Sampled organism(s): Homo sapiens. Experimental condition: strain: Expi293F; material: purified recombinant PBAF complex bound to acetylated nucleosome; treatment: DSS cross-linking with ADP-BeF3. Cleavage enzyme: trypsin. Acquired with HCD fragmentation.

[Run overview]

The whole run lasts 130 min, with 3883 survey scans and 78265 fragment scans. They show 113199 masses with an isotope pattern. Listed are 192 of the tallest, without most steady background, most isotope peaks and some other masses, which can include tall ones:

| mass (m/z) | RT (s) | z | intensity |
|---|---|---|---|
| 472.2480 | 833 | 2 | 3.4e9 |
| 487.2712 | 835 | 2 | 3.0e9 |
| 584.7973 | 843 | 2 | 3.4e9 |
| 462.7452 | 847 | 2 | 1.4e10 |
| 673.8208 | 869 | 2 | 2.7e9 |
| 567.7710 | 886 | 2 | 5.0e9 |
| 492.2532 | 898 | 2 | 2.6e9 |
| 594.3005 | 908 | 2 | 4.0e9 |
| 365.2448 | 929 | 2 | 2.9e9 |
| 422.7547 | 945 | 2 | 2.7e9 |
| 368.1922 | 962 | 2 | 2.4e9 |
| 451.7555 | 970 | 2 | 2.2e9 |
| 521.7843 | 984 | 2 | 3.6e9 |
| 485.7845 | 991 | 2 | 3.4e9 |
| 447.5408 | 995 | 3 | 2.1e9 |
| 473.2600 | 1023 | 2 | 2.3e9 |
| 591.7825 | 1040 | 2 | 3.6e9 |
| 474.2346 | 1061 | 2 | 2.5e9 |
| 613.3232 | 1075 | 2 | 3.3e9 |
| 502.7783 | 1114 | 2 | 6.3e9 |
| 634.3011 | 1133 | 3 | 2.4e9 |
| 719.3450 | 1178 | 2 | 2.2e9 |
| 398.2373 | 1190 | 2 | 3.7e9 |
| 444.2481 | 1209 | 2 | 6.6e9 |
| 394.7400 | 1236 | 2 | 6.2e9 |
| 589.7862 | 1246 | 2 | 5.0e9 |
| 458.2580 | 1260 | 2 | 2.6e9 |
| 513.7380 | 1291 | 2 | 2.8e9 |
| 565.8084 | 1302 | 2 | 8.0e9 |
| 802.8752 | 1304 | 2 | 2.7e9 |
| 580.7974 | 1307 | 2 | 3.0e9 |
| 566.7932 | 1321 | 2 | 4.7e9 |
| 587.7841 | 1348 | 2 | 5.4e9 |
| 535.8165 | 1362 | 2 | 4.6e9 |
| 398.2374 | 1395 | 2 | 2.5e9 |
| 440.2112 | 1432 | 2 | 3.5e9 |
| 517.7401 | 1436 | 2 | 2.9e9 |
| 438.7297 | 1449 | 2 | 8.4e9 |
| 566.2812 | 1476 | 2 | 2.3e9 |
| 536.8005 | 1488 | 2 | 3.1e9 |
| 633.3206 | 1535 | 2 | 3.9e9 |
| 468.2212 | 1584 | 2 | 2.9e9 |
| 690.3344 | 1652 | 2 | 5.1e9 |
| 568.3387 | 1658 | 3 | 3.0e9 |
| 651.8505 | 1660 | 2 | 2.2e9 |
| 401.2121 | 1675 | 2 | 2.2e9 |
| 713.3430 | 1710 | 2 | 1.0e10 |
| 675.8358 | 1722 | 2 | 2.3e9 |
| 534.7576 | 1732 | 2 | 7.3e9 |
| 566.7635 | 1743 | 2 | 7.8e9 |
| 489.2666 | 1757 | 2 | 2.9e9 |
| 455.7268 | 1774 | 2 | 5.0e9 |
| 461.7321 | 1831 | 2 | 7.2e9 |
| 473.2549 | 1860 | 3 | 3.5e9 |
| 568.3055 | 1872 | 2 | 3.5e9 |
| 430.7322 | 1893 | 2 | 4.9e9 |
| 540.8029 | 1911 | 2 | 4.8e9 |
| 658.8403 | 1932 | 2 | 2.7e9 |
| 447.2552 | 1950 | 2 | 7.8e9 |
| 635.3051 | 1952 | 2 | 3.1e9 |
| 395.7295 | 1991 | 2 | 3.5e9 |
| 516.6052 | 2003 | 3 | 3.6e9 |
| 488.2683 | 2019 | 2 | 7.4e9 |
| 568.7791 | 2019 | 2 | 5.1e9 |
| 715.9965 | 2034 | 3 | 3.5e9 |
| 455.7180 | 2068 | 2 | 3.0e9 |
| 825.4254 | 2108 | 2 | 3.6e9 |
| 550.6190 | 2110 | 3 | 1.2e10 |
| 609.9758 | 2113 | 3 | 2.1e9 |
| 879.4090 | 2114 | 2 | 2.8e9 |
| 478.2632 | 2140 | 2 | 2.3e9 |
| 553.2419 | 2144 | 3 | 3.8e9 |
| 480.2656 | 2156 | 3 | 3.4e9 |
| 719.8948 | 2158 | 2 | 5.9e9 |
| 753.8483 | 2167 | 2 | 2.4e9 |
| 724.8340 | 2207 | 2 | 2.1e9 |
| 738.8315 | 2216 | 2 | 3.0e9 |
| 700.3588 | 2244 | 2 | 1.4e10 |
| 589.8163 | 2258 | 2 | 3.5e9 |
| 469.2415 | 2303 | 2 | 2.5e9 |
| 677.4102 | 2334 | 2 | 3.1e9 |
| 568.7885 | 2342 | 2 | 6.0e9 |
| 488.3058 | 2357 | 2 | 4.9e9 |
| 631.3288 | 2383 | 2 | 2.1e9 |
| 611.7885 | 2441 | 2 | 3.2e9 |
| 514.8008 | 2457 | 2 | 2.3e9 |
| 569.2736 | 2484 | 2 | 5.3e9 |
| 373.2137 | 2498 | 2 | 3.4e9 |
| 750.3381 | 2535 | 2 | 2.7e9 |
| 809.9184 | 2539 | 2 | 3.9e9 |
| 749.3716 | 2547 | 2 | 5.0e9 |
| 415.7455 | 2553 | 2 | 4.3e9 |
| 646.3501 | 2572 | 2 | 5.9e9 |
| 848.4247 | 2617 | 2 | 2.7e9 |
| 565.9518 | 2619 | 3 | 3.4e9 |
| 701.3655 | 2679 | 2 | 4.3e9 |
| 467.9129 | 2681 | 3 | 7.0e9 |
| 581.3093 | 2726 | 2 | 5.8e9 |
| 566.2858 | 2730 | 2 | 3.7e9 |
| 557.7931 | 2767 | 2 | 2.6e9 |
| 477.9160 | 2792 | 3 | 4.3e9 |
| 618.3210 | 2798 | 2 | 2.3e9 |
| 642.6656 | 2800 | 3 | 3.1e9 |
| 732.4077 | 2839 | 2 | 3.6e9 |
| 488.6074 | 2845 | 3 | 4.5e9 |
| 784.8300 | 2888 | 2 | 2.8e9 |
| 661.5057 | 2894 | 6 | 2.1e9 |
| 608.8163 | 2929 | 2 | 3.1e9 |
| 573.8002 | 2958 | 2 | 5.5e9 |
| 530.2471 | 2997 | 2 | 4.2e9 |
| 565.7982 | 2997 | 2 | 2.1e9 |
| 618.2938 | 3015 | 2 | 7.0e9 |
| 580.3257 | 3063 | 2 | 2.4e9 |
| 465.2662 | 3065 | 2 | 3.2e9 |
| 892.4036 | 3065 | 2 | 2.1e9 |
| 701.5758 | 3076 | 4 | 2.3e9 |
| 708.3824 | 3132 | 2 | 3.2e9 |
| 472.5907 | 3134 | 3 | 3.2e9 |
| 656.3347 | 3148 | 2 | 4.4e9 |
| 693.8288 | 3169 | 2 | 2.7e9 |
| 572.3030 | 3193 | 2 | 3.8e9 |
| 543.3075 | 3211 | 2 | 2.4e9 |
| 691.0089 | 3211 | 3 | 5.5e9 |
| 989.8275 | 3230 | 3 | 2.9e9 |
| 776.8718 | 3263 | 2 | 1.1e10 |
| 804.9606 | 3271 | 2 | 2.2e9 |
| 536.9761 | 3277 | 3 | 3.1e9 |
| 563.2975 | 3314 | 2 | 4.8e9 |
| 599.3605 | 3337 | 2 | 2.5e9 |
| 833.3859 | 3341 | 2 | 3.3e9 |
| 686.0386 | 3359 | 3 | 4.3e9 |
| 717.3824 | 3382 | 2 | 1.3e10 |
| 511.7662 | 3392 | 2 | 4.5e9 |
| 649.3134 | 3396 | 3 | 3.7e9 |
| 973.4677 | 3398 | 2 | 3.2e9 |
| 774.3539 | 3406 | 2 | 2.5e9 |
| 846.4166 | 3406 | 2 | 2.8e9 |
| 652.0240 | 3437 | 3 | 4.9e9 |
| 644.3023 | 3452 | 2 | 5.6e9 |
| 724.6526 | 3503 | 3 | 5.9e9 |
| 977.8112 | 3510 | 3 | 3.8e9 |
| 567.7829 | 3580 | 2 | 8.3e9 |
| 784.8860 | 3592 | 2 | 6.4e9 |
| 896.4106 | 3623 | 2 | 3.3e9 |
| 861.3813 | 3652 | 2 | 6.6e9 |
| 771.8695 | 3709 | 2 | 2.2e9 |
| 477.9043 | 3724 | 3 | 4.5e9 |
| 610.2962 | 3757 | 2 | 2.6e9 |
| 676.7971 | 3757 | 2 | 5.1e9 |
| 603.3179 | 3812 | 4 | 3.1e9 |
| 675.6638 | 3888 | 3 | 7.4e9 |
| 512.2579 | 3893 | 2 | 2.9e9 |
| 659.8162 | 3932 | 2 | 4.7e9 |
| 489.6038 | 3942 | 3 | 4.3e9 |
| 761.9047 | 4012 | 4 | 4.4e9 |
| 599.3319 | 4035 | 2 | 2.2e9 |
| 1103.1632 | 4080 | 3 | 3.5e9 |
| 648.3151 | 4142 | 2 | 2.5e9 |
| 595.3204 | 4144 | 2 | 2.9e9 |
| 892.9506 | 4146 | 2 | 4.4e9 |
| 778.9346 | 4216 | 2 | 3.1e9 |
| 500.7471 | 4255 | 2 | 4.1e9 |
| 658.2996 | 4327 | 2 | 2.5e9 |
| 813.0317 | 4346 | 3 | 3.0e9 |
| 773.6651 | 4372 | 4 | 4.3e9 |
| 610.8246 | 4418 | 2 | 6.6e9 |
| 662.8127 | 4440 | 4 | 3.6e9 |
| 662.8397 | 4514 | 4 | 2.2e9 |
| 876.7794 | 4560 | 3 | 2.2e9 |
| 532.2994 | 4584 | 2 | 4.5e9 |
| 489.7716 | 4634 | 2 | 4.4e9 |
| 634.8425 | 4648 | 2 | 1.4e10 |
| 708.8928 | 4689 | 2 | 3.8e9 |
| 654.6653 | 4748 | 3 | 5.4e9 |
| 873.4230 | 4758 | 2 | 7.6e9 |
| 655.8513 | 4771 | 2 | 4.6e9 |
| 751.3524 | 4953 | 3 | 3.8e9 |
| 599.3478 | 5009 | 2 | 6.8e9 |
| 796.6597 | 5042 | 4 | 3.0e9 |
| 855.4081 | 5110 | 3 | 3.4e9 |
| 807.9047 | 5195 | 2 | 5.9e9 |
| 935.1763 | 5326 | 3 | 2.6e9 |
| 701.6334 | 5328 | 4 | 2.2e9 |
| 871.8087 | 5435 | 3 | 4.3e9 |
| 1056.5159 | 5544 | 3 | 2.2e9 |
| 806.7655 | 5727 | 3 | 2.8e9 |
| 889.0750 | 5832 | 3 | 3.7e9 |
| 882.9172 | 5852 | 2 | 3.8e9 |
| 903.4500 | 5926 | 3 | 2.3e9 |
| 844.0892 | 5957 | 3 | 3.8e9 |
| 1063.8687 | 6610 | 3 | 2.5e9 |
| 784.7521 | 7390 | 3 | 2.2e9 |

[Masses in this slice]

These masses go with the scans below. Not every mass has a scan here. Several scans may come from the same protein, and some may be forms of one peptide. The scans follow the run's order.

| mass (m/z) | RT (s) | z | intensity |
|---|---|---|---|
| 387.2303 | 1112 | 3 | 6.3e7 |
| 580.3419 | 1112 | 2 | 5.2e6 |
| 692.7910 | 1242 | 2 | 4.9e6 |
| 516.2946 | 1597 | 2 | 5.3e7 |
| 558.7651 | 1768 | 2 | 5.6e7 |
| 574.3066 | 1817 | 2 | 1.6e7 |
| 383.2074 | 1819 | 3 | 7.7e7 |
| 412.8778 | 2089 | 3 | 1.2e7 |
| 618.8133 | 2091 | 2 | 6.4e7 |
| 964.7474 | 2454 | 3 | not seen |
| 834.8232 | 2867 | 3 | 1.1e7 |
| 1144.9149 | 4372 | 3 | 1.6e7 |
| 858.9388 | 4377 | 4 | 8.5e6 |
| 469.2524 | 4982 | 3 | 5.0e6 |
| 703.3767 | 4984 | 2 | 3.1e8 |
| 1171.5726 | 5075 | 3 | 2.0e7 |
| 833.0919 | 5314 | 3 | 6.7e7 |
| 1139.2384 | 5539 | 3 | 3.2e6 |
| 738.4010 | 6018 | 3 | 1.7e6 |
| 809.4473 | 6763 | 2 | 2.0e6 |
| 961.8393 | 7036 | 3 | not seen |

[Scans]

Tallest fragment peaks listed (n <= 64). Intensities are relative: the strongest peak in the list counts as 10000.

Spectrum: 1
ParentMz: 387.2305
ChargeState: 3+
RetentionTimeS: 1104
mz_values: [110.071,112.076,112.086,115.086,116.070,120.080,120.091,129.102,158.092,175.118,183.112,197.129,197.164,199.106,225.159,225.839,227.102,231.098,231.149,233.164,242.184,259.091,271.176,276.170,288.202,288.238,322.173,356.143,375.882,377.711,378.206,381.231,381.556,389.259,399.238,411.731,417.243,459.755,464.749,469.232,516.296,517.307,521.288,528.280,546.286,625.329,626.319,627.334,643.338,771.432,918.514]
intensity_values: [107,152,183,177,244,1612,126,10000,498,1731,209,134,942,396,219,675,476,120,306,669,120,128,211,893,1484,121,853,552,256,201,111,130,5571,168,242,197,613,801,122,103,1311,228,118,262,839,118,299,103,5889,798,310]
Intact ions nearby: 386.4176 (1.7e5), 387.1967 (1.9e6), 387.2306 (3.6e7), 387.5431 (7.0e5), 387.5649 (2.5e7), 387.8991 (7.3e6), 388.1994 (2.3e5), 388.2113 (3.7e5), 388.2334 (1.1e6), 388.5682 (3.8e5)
Assignments:
imm. R-NH3	112.086
imm. F	120.080
y1-NH3	158.092
y1	175.118
int PE-CO	199.106
b2-NH3	225.159
int PE	227.102
int EE-CO	231.098
b2	242.184
int EE	259.091
y2-NH3	271.176
int FK	276.170
y2	288.202
y5²⁺	322.173
int PEE	356.143
y6-NH3²⁺	377.711
precursor-H2O³⁺	381.231
precursor-NH3³⁺	381.556
y3-H2O	399.238
y3	417.243
y7²⁺	459.755
y8²⁺	516.296
y4-H2O	528.280
y4	546.286
y5-H2O	625.329
y5-NH3	626.319
y5	643.338
y6	771.432
Possible identities:
1. KIFKPEELR, probability 0.99

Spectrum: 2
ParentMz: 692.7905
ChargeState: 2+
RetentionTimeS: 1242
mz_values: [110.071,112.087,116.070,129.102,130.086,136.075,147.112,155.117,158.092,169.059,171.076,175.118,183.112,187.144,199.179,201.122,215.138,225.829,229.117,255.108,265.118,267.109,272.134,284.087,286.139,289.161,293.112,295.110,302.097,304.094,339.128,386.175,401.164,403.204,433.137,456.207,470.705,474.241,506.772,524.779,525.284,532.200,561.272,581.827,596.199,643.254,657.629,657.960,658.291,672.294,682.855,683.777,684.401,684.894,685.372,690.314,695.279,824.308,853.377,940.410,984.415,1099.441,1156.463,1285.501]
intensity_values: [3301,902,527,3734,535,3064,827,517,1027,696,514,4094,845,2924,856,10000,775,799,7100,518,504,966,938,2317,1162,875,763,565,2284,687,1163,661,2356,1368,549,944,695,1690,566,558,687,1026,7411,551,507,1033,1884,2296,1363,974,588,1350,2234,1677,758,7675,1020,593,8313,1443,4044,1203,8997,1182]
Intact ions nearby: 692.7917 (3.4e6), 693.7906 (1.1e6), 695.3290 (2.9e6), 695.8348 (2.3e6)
Assignments:
imm. R-NH3	112.087
imm. Y	136.075
y1-NH3	158.092
y1	175.118
a2	201.122
b2	229.117
int YE-CO	265.118
y2-NH3	272.134
int EGD-H2O	284.087
b3	286.139
y2	289.161
int YE	293.112
int MY	295.110
int EGD	302.097
int GDM	304.094
y3-NH3	386.175
b4	401.164
y3	403.204
int EGDM	433.137
y4	474.241
b5	532.200
y5	561.272
y11²⁺	643.254
y6	690.314
b7	824.308
y7	853.377
y8	984.415
y9	1099.441
y10	1156.463
y11	1285.501
Possible identities:
1. VEGDMYESANNR, probability 0.99

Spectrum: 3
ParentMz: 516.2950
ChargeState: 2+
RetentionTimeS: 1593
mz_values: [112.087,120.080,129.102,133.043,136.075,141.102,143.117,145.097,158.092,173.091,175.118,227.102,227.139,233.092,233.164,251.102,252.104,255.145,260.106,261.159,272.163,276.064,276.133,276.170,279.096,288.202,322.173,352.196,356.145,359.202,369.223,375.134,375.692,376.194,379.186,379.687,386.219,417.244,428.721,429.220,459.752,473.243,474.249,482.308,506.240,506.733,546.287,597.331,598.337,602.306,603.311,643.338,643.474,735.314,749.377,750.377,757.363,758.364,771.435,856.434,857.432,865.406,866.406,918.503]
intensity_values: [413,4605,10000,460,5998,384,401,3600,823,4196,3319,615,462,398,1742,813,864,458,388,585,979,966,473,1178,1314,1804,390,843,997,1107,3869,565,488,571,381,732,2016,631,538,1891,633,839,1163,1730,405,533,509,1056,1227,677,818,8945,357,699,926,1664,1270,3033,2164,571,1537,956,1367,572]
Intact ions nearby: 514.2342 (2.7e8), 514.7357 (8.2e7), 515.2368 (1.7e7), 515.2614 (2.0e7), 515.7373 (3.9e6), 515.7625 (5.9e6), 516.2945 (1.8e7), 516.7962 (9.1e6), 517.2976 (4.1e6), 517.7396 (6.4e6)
Against scan 1, this peptide measures about 128.09 Da lighter. The peaks in common include that scan's y1, y2, y3, y4, y5, y5²⁺, y6 and y7²⁺.
Assignments:
imm. R-NH3	112.087
imm. F	120.080
y1-NH3	158.092
y1	175.118
a2	233.164
b2	261.159
y2	288.202
y5²⁺	322.173
int PEE	356.145
y6²⁺	386.219
y3	417.244
y7²⁺	459.752
y4	546.287
b5-H2O	597.331
y5	643.338
y6	771.435
y7	918.503
Possible identities:
1. IFKPEELR, probability 0.99
Probably co-isolated: TAVC(cam)DIPPR, charge 2, m/z 514.76; its peaks: b2 173.091, y3 369.223, y4 482.308, y6 757.363, y7 856.434

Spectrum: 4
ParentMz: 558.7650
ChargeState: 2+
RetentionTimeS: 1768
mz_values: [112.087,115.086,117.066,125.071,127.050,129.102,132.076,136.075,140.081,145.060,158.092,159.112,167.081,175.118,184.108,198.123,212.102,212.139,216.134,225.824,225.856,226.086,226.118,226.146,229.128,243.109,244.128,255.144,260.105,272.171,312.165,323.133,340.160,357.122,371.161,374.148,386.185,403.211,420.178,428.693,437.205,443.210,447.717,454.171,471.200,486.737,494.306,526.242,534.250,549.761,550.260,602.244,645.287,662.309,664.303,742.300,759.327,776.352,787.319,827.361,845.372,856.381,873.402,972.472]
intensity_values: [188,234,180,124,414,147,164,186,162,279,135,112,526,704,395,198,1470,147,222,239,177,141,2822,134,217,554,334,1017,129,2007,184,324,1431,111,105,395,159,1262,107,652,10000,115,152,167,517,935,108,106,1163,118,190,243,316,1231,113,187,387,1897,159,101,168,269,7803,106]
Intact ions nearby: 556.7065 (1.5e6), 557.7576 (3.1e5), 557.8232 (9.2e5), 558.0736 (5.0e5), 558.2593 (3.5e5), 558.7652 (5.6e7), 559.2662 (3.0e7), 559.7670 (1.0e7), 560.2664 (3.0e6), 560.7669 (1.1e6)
Assignments:
imm. R-NH3	112.087
a2	117.066
b2-H2O	127.050
b2	145.060
y1-NH3	158.092
y1	175.118
int PN-CO	184.108
int PN	212.102
a3	216.134
b3-H2O	226.118
int NQ	243.109
b3	244.128
y2-NH3	255.144
int QM	260.105
y2	272.171
int PNQ	340.160
int NQM	374.148
y3-NH3	386.185
y3	403.211
y7-NH3²⁺	428.693
y7²⁺	437.205
int PNQM	471.200
y8²⁺	486.737
y4	534.250
precursor-H2O²⁺	549.761
int PNQMM	602.244
y5-NH3	645.287
y5	662.309
y6-NH3	759.327
y6	776.352
y7-NH3	856.381
y7	873.402
y8	972.472
Possible identities:
1. GSVPNQMMPR, probability 0.99

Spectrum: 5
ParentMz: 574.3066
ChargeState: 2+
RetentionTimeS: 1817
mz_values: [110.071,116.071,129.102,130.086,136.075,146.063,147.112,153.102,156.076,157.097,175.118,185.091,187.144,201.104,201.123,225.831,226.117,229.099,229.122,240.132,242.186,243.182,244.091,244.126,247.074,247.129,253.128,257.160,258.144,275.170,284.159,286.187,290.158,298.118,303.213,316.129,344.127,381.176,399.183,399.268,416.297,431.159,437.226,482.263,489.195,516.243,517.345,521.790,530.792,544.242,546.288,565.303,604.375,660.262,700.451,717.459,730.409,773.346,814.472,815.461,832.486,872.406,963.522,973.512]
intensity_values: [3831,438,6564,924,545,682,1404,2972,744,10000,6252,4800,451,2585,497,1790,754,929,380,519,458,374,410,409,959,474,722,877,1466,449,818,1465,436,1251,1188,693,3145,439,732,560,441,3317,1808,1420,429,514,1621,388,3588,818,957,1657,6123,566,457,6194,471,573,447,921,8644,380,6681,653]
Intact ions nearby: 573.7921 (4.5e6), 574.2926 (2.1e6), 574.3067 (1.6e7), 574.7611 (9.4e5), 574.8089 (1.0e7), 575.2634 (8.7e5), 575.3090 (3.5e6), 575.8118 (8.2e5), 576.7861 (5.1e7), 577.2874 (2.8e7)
Assignments:
a2	157.097
y1	175.118
b2	185.091
int PM-CO	201.104
int LS	201.123
int PM	229.099
int IK	242.186
int MD	247.074
y2-NH3	286.187
b3-H2O	298.118
y2	303.213
b3	316.129
int PMD	344.127
y3-NH3	399.268
y3	416.297
b4	431.159
y8²⁺	482.263
a5	516.243
y4	517.345
y9-H2O²⁺	521.790
y9²⁺	530.792
b5	544.242
precursor-H2O²⁺	565.303
y5	604.375
y6	717.459
y7-H2O	814.472
y7-NH3	815.461
y7	832.486
y8	963.522
Possible identities:
1. SPMDLSTIKR, probability 0.99

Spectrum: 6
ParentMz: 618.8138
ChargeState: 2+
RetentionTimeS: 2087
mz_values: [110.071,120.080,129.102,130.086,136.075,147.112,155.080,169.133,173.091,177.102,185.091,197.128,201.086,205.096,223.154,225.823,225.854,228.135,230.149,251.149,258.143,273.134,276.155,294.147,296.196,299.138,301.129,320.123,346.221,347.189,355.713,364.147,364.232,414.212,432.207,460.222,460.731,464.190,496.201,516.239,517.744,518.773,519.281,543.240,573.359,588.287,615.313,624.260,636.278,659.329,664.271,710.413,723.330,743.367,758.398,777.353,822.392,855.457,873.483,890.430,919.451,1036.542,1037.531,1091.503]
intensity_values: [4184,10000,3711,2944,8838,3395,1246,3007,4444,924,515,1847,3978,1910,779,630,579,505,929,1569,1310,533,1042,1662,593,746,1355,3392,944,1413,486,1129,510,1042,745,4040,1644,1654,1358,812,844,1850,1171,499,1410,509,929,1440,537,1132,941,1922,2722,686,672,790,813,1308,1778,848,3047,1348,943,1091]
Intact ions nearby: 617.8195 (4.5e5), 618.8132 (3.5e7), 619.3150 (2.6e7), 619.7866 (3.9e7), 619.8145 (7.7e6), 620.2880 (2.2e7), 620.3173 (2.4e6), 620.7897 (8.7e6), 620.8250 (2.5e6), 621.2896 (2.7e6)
Assignments:
imm. H	110.071
y1-H2O	129.102
y1-NH3	130.086
imm. Y	136.075
y1	147.112
a2	173.091
b2	201.086
int HL-CO	223.154
int HL	251.149
y2-H2O	258.143
int YH-CO	273.134
y2	276.155
int YH	301.129
y3	347.189
y6²⁺	355.713
b3	364.147
int HLL	364.232
int YHL	414.212
int YYH	464.190
y8²⁺	518.773
y5	573.359
a5	636.278
b5	664.271
y6	710.413
b6	777.353
y7-H2O	855.457
y7	873.483
b7	890.430
y8	1036.542
Possible identities:
1. AEYYHLLAEK, probability 0.99
Probably co-isolated: FGDPVVQSDM(ox)K, charge 2, m/z 619.79; its peaks: b2 205.096, y2 294.147, b3 320.123, b6 615.313, y5 624.260, y6 723.330, b7 743.367, y8 919.451, y10 1091.503

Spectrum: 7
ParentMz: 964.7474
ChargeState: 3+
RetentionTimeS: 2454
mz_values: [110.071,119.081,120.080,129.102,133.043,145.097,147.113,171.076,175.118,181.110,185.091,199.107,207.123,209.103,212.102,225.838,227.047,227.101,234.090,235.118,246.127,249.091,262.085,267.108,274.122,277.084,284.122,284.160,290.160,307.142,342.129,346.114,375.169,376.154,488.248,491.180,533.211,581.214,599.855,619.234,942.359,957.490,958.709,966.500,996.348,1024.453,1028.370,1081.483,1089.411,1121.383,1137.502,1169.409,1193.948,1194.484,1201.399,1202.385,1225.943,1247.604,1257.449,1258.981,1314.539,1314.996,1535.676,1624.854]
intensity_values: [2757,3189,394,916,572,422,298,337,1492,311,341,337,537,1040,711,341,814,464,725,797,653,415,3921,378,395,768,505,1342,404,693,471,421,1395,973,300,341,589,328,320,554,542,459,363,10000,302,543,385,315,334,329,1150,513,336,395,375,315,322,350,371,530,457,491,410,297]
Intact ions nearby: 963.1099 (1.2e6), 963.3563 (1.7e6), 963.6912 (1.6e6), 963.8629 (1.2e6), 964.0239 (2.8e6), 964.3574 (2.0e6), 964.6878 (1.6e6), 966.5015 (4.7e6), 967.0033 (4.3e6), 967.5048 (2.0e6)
Assignments:
y1-H2O	129.102
imm. C(cam)	133.043
y1	147.113
a2	249.091
y4-H2O²⁺	267.108
b2	277.084
y2	307.142
b3	376.154
b4	491.180
y4-H2O	533.211
b5	619.234
y18²⁺	1024.453
y9	1081.483
y20²⁺	1137.502
y13	1535.676
Possible identities:
1. M(ox)EVDQPEPADTQPEDISESKVEDC(cam)K, probability 0.90

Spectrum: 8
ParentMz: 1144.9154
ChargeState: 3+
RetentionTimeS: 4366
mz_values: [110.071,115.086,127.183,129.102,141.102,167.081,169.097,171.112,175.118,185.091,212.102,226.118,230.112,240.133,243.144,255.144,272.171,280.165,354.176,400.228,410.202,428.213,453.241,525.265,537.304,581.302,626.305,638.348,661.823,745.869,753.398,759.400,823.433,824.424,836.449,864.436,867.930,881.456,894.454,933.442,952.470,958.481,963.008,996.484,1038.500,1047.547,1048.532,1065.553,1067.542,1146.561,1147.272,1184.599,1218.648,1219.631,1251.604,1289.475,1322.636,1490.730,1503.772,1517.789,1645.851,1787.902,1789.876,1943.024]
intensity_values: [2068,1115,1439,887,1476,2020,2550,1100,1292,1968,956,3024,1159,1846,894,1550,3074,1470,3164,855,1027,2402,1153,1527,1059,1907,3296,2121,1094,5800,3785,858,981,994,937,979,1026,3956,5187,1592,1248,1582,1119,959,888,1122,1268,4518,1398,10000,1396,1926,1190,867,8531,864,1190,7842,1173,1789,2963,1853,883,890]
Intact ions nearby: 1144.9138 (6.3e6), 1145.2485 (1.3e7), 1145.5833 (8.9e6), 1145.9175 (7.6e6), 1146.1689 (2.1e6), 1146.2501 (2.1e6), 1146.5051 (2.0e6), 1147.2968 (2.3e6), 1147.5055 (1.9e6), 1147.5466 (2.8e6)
Assignments:
int PA-CO	141.102
int PS-H2O	167.081
int PA	169.097
y1	175.118
int PS	185.091
b2-H2O	212.102
int PQ	226.118
b2	230.112
int PAA	240.133
y2-NH3	255.144
y2	272.171
int PQQ	354.176
y3	400.228
b4-H2O	410.202
b4	428.213
int PQQV	453.241
b5	525.265
int PSLPAA	537.304
int PQQVQ	581.302
y11²⁺	626.305
int PPTTQL	638.348
y12²⁺	661.823
y14²⁺	745.869
y6	753.398
y7-NH3	864.436
y7	881.456
y17²⁺	894.454
b9	952.470
y18²⁺	958.481
y8	996.484
b10-H2O	1047.547
b10-NH3	1048.532
b10	1065.553
y22²⁺	1184.599
y11	1251.604
y12	1322.636
y14	1490.730
b14	1517.789
b15	1645.851
y17	1787.902
b18	1943.024
Possible identities:
1. QTPTPPTTQLPQQVQPSLPAAPSADQPQQQPR, probability 0.99

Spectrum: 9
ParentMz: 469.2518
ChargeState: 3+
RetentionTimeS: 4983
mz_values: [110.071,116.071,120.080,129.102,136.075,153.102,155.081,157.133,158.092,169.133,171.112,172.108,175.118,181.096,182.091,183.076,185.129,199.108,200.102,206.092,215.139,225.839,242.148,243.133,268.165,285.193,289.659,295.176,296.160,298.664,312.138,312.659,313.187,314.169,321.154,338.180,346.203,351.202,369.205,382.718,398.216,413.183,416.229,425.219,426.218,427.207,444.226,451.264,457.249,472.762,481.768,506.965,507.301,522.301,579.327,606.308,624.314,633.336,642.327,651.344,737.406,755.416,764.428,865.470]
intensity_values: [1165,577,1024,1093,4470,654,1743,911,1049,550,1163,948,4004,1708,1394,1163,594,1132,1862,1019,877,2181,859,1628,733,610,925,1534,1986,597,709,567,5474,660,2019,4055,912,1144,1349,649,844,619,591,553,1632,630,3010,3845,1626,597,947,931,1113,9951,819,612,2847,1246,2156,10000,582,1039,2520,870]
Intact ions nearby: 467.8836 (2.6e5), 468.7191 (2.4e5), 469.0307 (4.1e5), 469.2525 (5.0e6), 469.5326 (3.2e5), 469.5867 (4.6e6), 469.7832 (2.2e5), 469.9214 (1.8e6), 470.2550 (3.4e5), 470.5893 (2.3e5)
Assignments:
imm. Y	136.075
int AL-CO	157.133
y1-NH3	158.092
int PT-CO	171.112
a2	172.108
y1	175.118
int PT-H2O	181.096
b2-H2O	182.091
b2-NH3	183.076
int AL	185.129
int PT	199.108
b2	200.102
int TL	215.139
int LE	243.133
a3	285.193
b3-H2O	295.176
b3-NH3	296.160
b3	313.187
int LEA	314.169
y2-NH3	321.154
y2	338.180
y6²⁺	382.718
a4	416.229
b4-H2O	426.218
b4	444.226
y3	451.264
y8-H2O²⁺	472.762
y8²⁺	481.768
y4	522.301
b6-H2O	624.314
y5-H2O	633.336
b6	642.327
y5	651.344
b7	755.416
y6	764.428
y7	865.470
Possible identities:
1. QALMPTLEALYR, probability 0.99

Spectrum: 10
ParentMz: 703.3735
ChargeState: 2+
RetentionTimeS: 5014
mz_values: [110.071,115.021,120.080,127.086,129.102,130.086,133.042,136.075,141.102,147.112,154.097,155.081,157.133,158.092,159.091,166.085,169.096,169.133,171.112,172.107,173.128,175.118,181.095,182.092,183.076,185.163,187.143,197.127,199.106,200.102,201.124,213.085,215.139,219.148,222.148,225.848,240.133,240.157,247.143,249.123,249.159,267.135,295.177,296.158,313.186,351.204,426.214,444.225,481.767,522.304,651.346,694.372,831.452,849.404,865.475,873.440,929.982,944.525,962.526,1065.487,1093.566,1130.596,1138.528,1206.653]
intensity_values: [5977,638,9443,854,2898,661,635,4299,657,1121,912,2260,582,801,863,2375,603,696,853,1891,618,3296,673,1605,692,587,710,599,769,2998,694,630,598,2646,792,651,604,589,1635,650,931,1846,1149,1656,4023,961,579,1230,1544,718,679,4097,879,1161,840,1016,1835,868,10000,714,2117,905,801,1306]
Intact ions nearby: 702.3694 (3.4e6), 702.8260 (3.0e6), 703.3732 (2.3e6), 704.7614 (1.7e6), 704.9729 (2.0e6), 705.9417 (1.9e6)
The same neutral mass as scan 9, at another charge. Recurring here: that scan's b2, b3, b4, y1, y4, y5, y7 and y8²⁺.
Assignments:
imm. Y	136.075
y1-NH3	158.092
int PT-CO	171.112
a2	172.107
y1	175.118
int PT-H2O	181.095
b2-H2O	182.092
b2-NH3	183.076
int TL-CO	187.143
int TL-H2O	197.127
int PT	199.106
b2	200.102
int TL	215.139
b3-H2O	295.177
b3-NH3	296.158
b3	313.186
b4-H2O	426.214
b4	444.225
y8²⁺	481.767
y4	522.304
y5	651.346
precursor-H2O²⁺	694.372
y7	865.475
y8-H2O	944.525
y8	962.526
y9	1093.566
y10	1206.653
Possible identities:
1. QALMPTLEALYR, probability 0.99

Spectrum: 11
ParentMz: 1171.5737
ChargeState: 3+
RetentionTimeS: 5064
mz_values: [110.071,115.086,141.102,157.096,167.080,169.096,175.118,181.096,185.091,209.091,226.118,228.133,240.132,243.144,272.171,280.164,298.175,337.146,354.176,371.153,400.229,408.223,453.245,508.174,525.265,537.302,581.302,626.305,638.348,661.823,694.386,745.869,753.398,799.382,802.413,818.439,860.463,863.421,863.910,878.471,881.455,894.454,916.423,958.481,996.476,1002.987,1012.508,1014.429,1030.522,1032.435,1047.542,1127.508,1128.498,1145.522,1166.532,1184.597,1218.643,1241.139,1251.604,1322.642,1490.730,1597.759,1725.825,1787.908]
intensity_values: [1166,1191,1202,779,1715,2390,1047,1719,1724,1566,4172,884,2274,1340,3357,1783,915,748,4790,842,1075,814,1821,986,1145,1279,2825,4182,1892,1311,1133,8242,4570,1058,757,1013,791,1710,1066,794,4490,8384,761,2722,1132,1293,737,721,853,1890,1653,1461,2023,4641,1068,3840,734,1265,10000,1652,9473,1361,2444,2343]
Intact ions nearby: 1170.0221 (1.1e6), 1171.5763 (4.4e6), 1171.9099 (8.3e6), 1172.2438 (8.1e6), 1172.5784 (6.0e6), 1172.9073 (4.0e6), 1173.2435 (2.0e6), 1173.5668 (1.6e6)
Assignments:
int PA-CO	141.102
int PS-CO	157.096
int PS-H2O	167.080
int PA	169.096
y1	175.118
int PS	185.091
int PQ	226.118
int QV	228.133
int PAA	240.132
y2	272.171
int PSL-H2O	280.164
int PSL	298.175
int PQQ	354.176
int PSAD	371.153
y3	400.229
int PQQV	453.245
b4	508.174
int PPTTQ	525.265
int PSLPAA	537.302
int PQQVQ	581.302
y11²⁺	626.305
int PPTTQL	638.348
y12²⁺	661.823
y14²⁺	745.869
y6	753.398
y15²⁺	802.413
y7	881.455
y17²⁺	894.454
y18²⁺	958.481
y8	996.476
b9-H2O	1014.429
b9	1032.435
b10-H3PO4	1047.542
b10-H2O	1127.508
b10-NH3	1128.498
b10	1145.522
y22²⁺	1184.597
y23²⁺	1241.139
y11	1251.604
y12	1322.642
y14	1490.730
b14	1597.759
b15	1725.825
y17	1787.908
Possible identities:
1. QT(ph)PTPPTTQLPQQVQPSLPAAPSADQPQQQPR, probability 0.35
2. QTPT(ph)PPTTQLPQQVQPSLPAAPSADQPQQQPR, probability 0.30
3. QTPTPPT(ph)TQLPQQVQPSLPAAPSADQPQQQPR, probability 0.05
4. anything else, probability 0.30

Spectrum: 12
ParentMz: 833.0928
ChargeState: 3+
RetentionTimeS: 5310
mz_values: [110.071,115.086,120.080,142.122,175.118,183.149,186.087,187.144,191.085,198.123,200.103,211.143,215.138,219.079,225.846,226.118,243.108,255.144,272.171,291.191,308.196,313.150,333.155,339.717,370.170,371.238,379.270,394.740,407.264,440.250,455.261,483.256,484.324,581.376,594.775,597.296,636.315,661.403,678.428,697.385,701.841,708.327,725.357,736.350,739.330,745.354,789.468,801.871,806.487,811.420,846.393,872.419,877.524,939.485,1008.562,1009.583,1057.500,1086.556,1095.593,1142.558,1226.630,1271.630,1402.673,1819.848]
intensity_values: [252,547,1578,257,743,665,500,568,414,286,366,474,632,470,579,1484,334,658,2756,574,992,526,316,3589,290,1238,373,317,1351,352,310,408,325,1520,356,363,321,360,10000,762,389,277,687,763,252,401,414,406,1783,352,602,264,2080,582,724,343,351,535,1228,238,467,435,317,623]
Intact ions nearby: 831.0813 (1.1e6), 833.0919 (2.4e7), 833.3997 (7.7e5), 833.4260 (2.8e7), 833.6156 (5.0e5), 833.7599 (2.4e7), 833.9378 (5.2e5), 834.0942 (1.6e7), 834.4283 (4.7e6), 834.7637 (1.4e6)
Assignments:
imm. F	120.080
y1	175.118
int PI-CO	183.149
int GQ	186.087
a2	187.144
int MS-CO	191.085
int PQ-CO	198.123
int AQ	200.103
int PI	211.143
b2	215.138
int MS	219.079
int PQ	226.118
int NQ	243.108
y2-NH3	255.144
y2	272.171
y5²⁺	291.191
int PPI	308.196
int PQS	313.150
int QFG	333.155
y6²⁺	339.717
int PQSG	370.170
y3	371.238
int PPIV	407.264
b4	440.250
int PQSGL	483.256
y4	484.324
y5	581.376
int PQSGLN	597.296
y6-NH3	661.403
y6	678.428
b7	697.385
y7	806.487
y8	877.524
b9	939.485
y9	1008.562
b10	1086.556
y10	1095.593
y11	1226.630
b12	1271.630
b13	1402.673
b17	1819.848
Possible identities:
1. ITPQSGLNQFGQMSMAQPPIVPR, probability 0.99

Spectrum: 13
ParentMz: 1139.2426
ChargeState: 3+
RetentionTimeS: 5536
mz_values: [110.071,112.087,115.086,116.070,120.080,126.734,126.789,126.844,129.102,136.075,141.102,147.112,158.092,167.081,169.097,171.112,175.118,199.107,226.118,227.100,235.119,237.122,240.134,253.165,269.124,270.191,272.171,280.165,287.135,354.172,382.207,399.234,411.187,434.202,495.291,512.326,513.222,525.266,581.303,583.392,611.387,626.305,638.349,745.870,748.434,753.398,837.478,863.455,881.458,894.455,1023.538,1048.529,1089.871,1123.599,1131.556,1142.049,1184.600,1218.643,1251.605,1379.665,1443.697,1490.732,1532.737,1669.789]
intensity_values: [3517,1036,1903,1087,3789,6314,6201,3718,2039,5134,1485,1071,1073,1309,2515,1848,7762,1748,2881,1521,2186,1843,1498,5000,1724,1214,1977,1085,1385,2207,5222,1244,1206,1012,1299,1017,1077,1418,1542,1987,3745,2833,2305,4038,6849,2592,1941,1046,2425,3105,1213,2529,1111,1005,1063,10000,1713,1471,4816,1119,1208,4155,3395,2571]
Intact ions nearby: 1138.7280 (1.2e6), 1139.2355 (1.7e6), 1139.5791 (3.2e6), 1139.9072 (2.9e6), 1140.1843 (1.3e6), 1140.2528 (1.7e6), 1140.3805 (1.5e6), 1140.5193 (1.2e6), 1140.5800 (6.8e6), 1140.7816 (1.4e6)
Against scan 8, this peptide measures about 17.02 Da lighter. The peaks in common include that scan's y6, y7, y11, y11²⁺, y14, y14²⁺, y17²⁺ and y22²⁺. Shifted by that mass: that scan's b4 to 411.187, b10 to 1048.529.
Assignments:
imm. R-NH3	112.087
y1-NH3	158.092
y1	175.118
int PAA	240.134
y2	272.171
b4	411.187
int PPTTQ	525.266
int PQQVQ	581.303
y11²⁺	626.305
int PPTTQL	638.349
y14²⁺	745.870
y6	753.398
y7	881.458
y17²⁺	894.455
b10	1048.529
y22²⁺	1184.600
y11	1251.605
y14	1490.732
Possible identities:
1. (pyro)-QTPTPPTTQLPQQVQPSLPAAPSADQPQQQPR, probability 0.90

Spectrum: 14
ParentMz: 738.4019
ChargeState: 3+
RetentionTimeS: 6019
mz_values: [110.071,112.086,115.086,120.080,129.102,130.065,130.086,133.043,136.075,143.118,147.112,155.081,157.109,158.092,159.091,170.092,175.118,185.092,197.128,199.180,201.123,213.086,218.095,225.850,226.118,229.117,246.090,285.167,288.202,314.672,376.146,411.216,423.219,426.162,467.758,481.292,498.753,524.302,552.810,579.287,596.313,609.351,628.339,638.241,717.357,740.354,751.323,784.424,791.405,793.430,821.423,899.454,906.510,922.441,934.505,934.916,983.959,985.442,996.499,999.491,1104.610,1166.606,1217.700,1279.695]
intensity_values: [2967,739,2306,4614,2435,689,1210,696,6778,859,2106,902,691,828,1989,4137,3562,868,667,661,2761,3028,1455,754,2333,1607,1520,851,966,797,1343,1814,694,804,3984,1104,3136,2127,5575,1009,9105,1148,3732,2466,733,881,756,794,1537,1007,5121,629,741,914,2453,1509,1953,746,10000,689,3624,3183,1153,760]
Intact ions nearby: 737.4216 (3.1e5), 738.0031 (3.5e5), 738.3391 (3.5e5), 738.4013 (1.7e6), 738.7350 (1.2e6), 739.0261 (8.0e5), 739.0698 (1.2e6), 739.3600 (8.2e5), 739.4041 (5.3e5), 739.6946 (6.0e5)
Assignments:
imm. R-NH3	112.086
imm. F	120.080
y1-H2O	129.102
y1-NH3	130.086
imm. Y	136.075
y1	147.112
int DP-CO	185.092
int PV	197.128
int DI-CO	201.123
int DP	213.086
int QP	226.118
int DI	229.117
b2	285.167
b7²⁺	411.216
int DYF	426.162
b8²⁺	467.758
b4	481.292
y8²⁺	498.753
b9²⁺	524.302
b10²⁺	552.810
b5-NH3	579.287
b5	596.313
b11²⁺	609.351
int PDYFD	638.241
int PDYFDI	751.323
y6	784.424
a7	793.430
b7	821.423
y7	899.454
a8	906.510
b8	934.505
y8	996.499
b10	1104.610
y10	1166.606
b11	1217.700
y11	1279.695
Possible identities:
1. RQPVDPQLLGIPDYFDIVK, probability 0.99

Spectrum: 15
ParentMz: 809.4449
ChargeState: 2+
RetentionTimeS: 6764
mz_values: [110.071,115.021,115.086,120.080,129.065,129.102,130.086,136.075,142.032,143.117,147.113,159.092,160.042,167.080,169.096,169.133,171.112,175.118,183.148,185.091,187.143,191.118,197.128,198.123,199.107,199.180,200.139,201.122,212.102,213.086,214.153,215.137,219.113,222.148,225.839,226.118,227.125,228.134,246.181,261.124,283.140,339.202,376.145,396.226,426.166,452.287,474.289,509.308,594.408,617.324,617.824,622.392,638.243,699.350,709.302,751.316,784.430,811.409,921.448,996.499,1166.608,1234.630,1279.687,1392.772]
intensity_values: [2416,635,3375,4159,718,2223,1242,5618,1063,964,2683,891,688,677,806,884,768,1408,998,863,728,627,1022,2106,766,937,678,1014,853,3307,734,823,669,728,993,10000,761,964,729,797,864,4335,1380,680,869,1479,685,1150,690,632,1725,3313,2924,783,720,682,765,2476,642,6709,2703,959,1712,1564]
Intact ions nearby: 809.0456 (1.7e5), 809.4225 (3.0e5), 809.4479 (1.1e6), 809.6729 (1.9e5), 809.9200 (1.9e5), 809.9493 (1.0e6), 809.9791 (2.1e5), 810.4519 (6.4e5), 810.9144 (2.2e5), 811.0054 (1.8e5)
Compared with scan 14, the neutral mass is about 595.31 Da lighter. The peaks in common include that scan's y1, y6, y8, y10 and y11. Shifted by that mass: that scan's b7 to 226.118 (b2 here), b8 to 339.202 (b3 here), b10 to 509.308 (b5 here), b11 to 622.392 (b6 here).
Assignments:
imm. F	120.080
y1-H2O	129.102
y1-NH3	130.086
imm. Y	136.075
int LG-CO	143.117
y1	147.113
int LG	171.112
int PD-CO	185.091
a2	198.123
int PD	213.086
b2	226.118
y2	246.181
b3	339.202
int DYF	426.166
b4	452.287
y4	474.289
b5	509.308
b6	622.392
int PDYFD	638.243
y6	784.430
y8	996.499
y10	1166.608
y11	1279.687
y12	1392.772
Possible identities:
1. PQLLGIPDYFDIVK, probability 0.99

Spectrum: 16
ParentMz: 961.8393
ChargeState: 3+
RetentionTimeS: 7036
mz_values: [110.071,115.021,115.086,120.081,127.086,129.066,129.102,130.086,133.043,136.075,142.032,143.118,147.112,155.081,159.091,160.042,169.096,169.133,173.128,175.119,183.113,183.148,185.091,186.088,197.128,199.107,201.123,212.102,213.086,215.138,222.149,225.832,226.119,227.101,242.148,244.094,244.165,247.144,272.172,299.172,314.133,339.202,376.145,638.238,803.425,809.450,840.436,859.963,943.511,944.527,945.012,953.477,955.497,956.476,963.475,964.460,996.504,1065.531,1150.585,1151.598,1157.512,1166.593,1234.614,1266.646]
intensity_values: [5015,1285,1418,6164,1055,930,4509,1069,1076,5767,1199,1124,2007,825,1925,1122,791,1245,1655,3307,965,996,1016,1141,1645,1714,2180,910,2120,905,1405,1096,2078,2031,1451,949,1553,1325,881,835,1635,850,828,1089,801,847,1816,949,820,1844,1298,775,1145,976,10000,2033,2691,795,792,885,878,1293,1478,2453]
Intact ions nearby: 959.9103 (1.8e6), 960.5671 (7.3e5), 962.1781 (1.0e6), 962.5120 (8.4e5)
Relative to scan 14, the neutral mass is about 670.31 Da heavier. Recurring here: scan 14's y1, y8 and y10. Shifted by that mass, divided by the ion's charge: scan 14's b2 to 955.497 (b8 here), b4 to 1151.598 (b10 here), b5 to 1266.646 (b11 here), b11²⁺ to 944.527 (b17²⁺ here).
Assignments:
imm. F	120.081
y1-H2O	129.102
y1-NH3	130.086
imm. Y	136.075
y1	147.112
a2	199.107
b2	227.101
b3	314.133
int PQL	339.202
y14²⁺	809.450
b17²⁺	944.527
b8	955.497
y8	996.504
b10	1151.598
y10	1166.593
b11	1266.646
Possible identities:
1. PESLPFRQPVDPQLLGIPDYFDIVK, probability 0.80
2. anything else, probability 0.20

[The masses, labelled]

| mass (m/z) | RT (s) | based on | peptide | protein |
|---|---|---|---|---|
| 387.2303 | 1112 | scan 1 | KIFKPEELR | EP300 (or a close relative) |
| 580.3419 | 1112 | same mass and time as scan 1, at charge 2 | KIFKPEELR | EP300 (or a close relative) |
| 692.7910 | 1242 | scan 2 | VEGDMYESANNR | EP300 |
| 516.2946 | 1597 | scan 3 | IFKPEELR | EP300 (or a close relative) |
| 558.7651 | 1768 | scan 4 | GSVPNQMMPR | EP300 |
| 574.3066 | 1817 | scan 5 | SPMDLSTIKR | EP300 |
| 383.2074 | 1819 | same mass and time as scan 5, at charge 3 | SPMDLSTIKR | EP300 |
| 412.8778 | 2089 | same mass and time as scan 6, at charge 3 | AEYYHLLAEK | EP300 |
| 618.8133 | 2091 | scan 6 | AEYYHLLAEK | EP300 |
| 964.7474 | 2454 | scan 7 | M(ox)EVDQPEPADTQPEDISESKVEDC(cam)K | EP300 |
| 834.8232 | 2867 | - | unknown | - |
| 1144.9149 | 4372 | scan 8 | QTPTPPTTQLPQQVQPSLPAAPSADQPQQQPR | EP300 |
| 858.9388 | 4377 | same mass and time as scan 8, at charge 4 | QTPTPPTTQLPQQVQPSLPAAPSADQPQQQPR | EP300 |
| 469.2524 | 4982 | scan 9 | QALMPTLEALYR | EP300 (or a close relative) |
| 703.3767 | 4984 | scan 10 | QALMPTLEALYR | EP300 (or a close relative) |
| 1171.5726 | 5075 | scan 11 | QT(ph)PTPPTTQLPQQVQPSLPAAPSADQPQQQPR (only a guess) | EP300, if the peptide is right |
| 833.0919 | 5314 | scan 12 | ITPQSGLNQFGQMSMAQPPIVPR | EP300 |
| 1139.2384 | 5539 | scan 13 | (pyro)-QTPTPPTTQLPQQVQPSLPAAPSADQPQQQPR | EP300 |
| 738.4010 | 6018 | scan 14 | RQPVDPQLLGIPDYFDIVK | EP300 (or a close relative) |
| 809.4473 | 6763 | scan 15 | PQLLGIPDYFDIVK | EP300 (or a close relative) |
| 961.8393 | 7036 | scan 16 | PESLPFRQPVDPQLLGIPDYFDIVK (uncertain) | EP300 (or a close relative), if the peptide is right |

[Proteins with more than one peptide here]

- Scans 1, 2, 3, 4, 5, 6, 7, 8, 9, 10, 12, 13, 14 and 15: 12 peptides of Histone acetyltransferase p300 (EP300, Q09472). These scans cover residues 615-636, 696-728, 884-915, 982-1006, 1047-1067 and 1076-1104 of its 2414 residues. 5 of the peptides could also come from a close relative. Scans 11 and 16 may belong here too.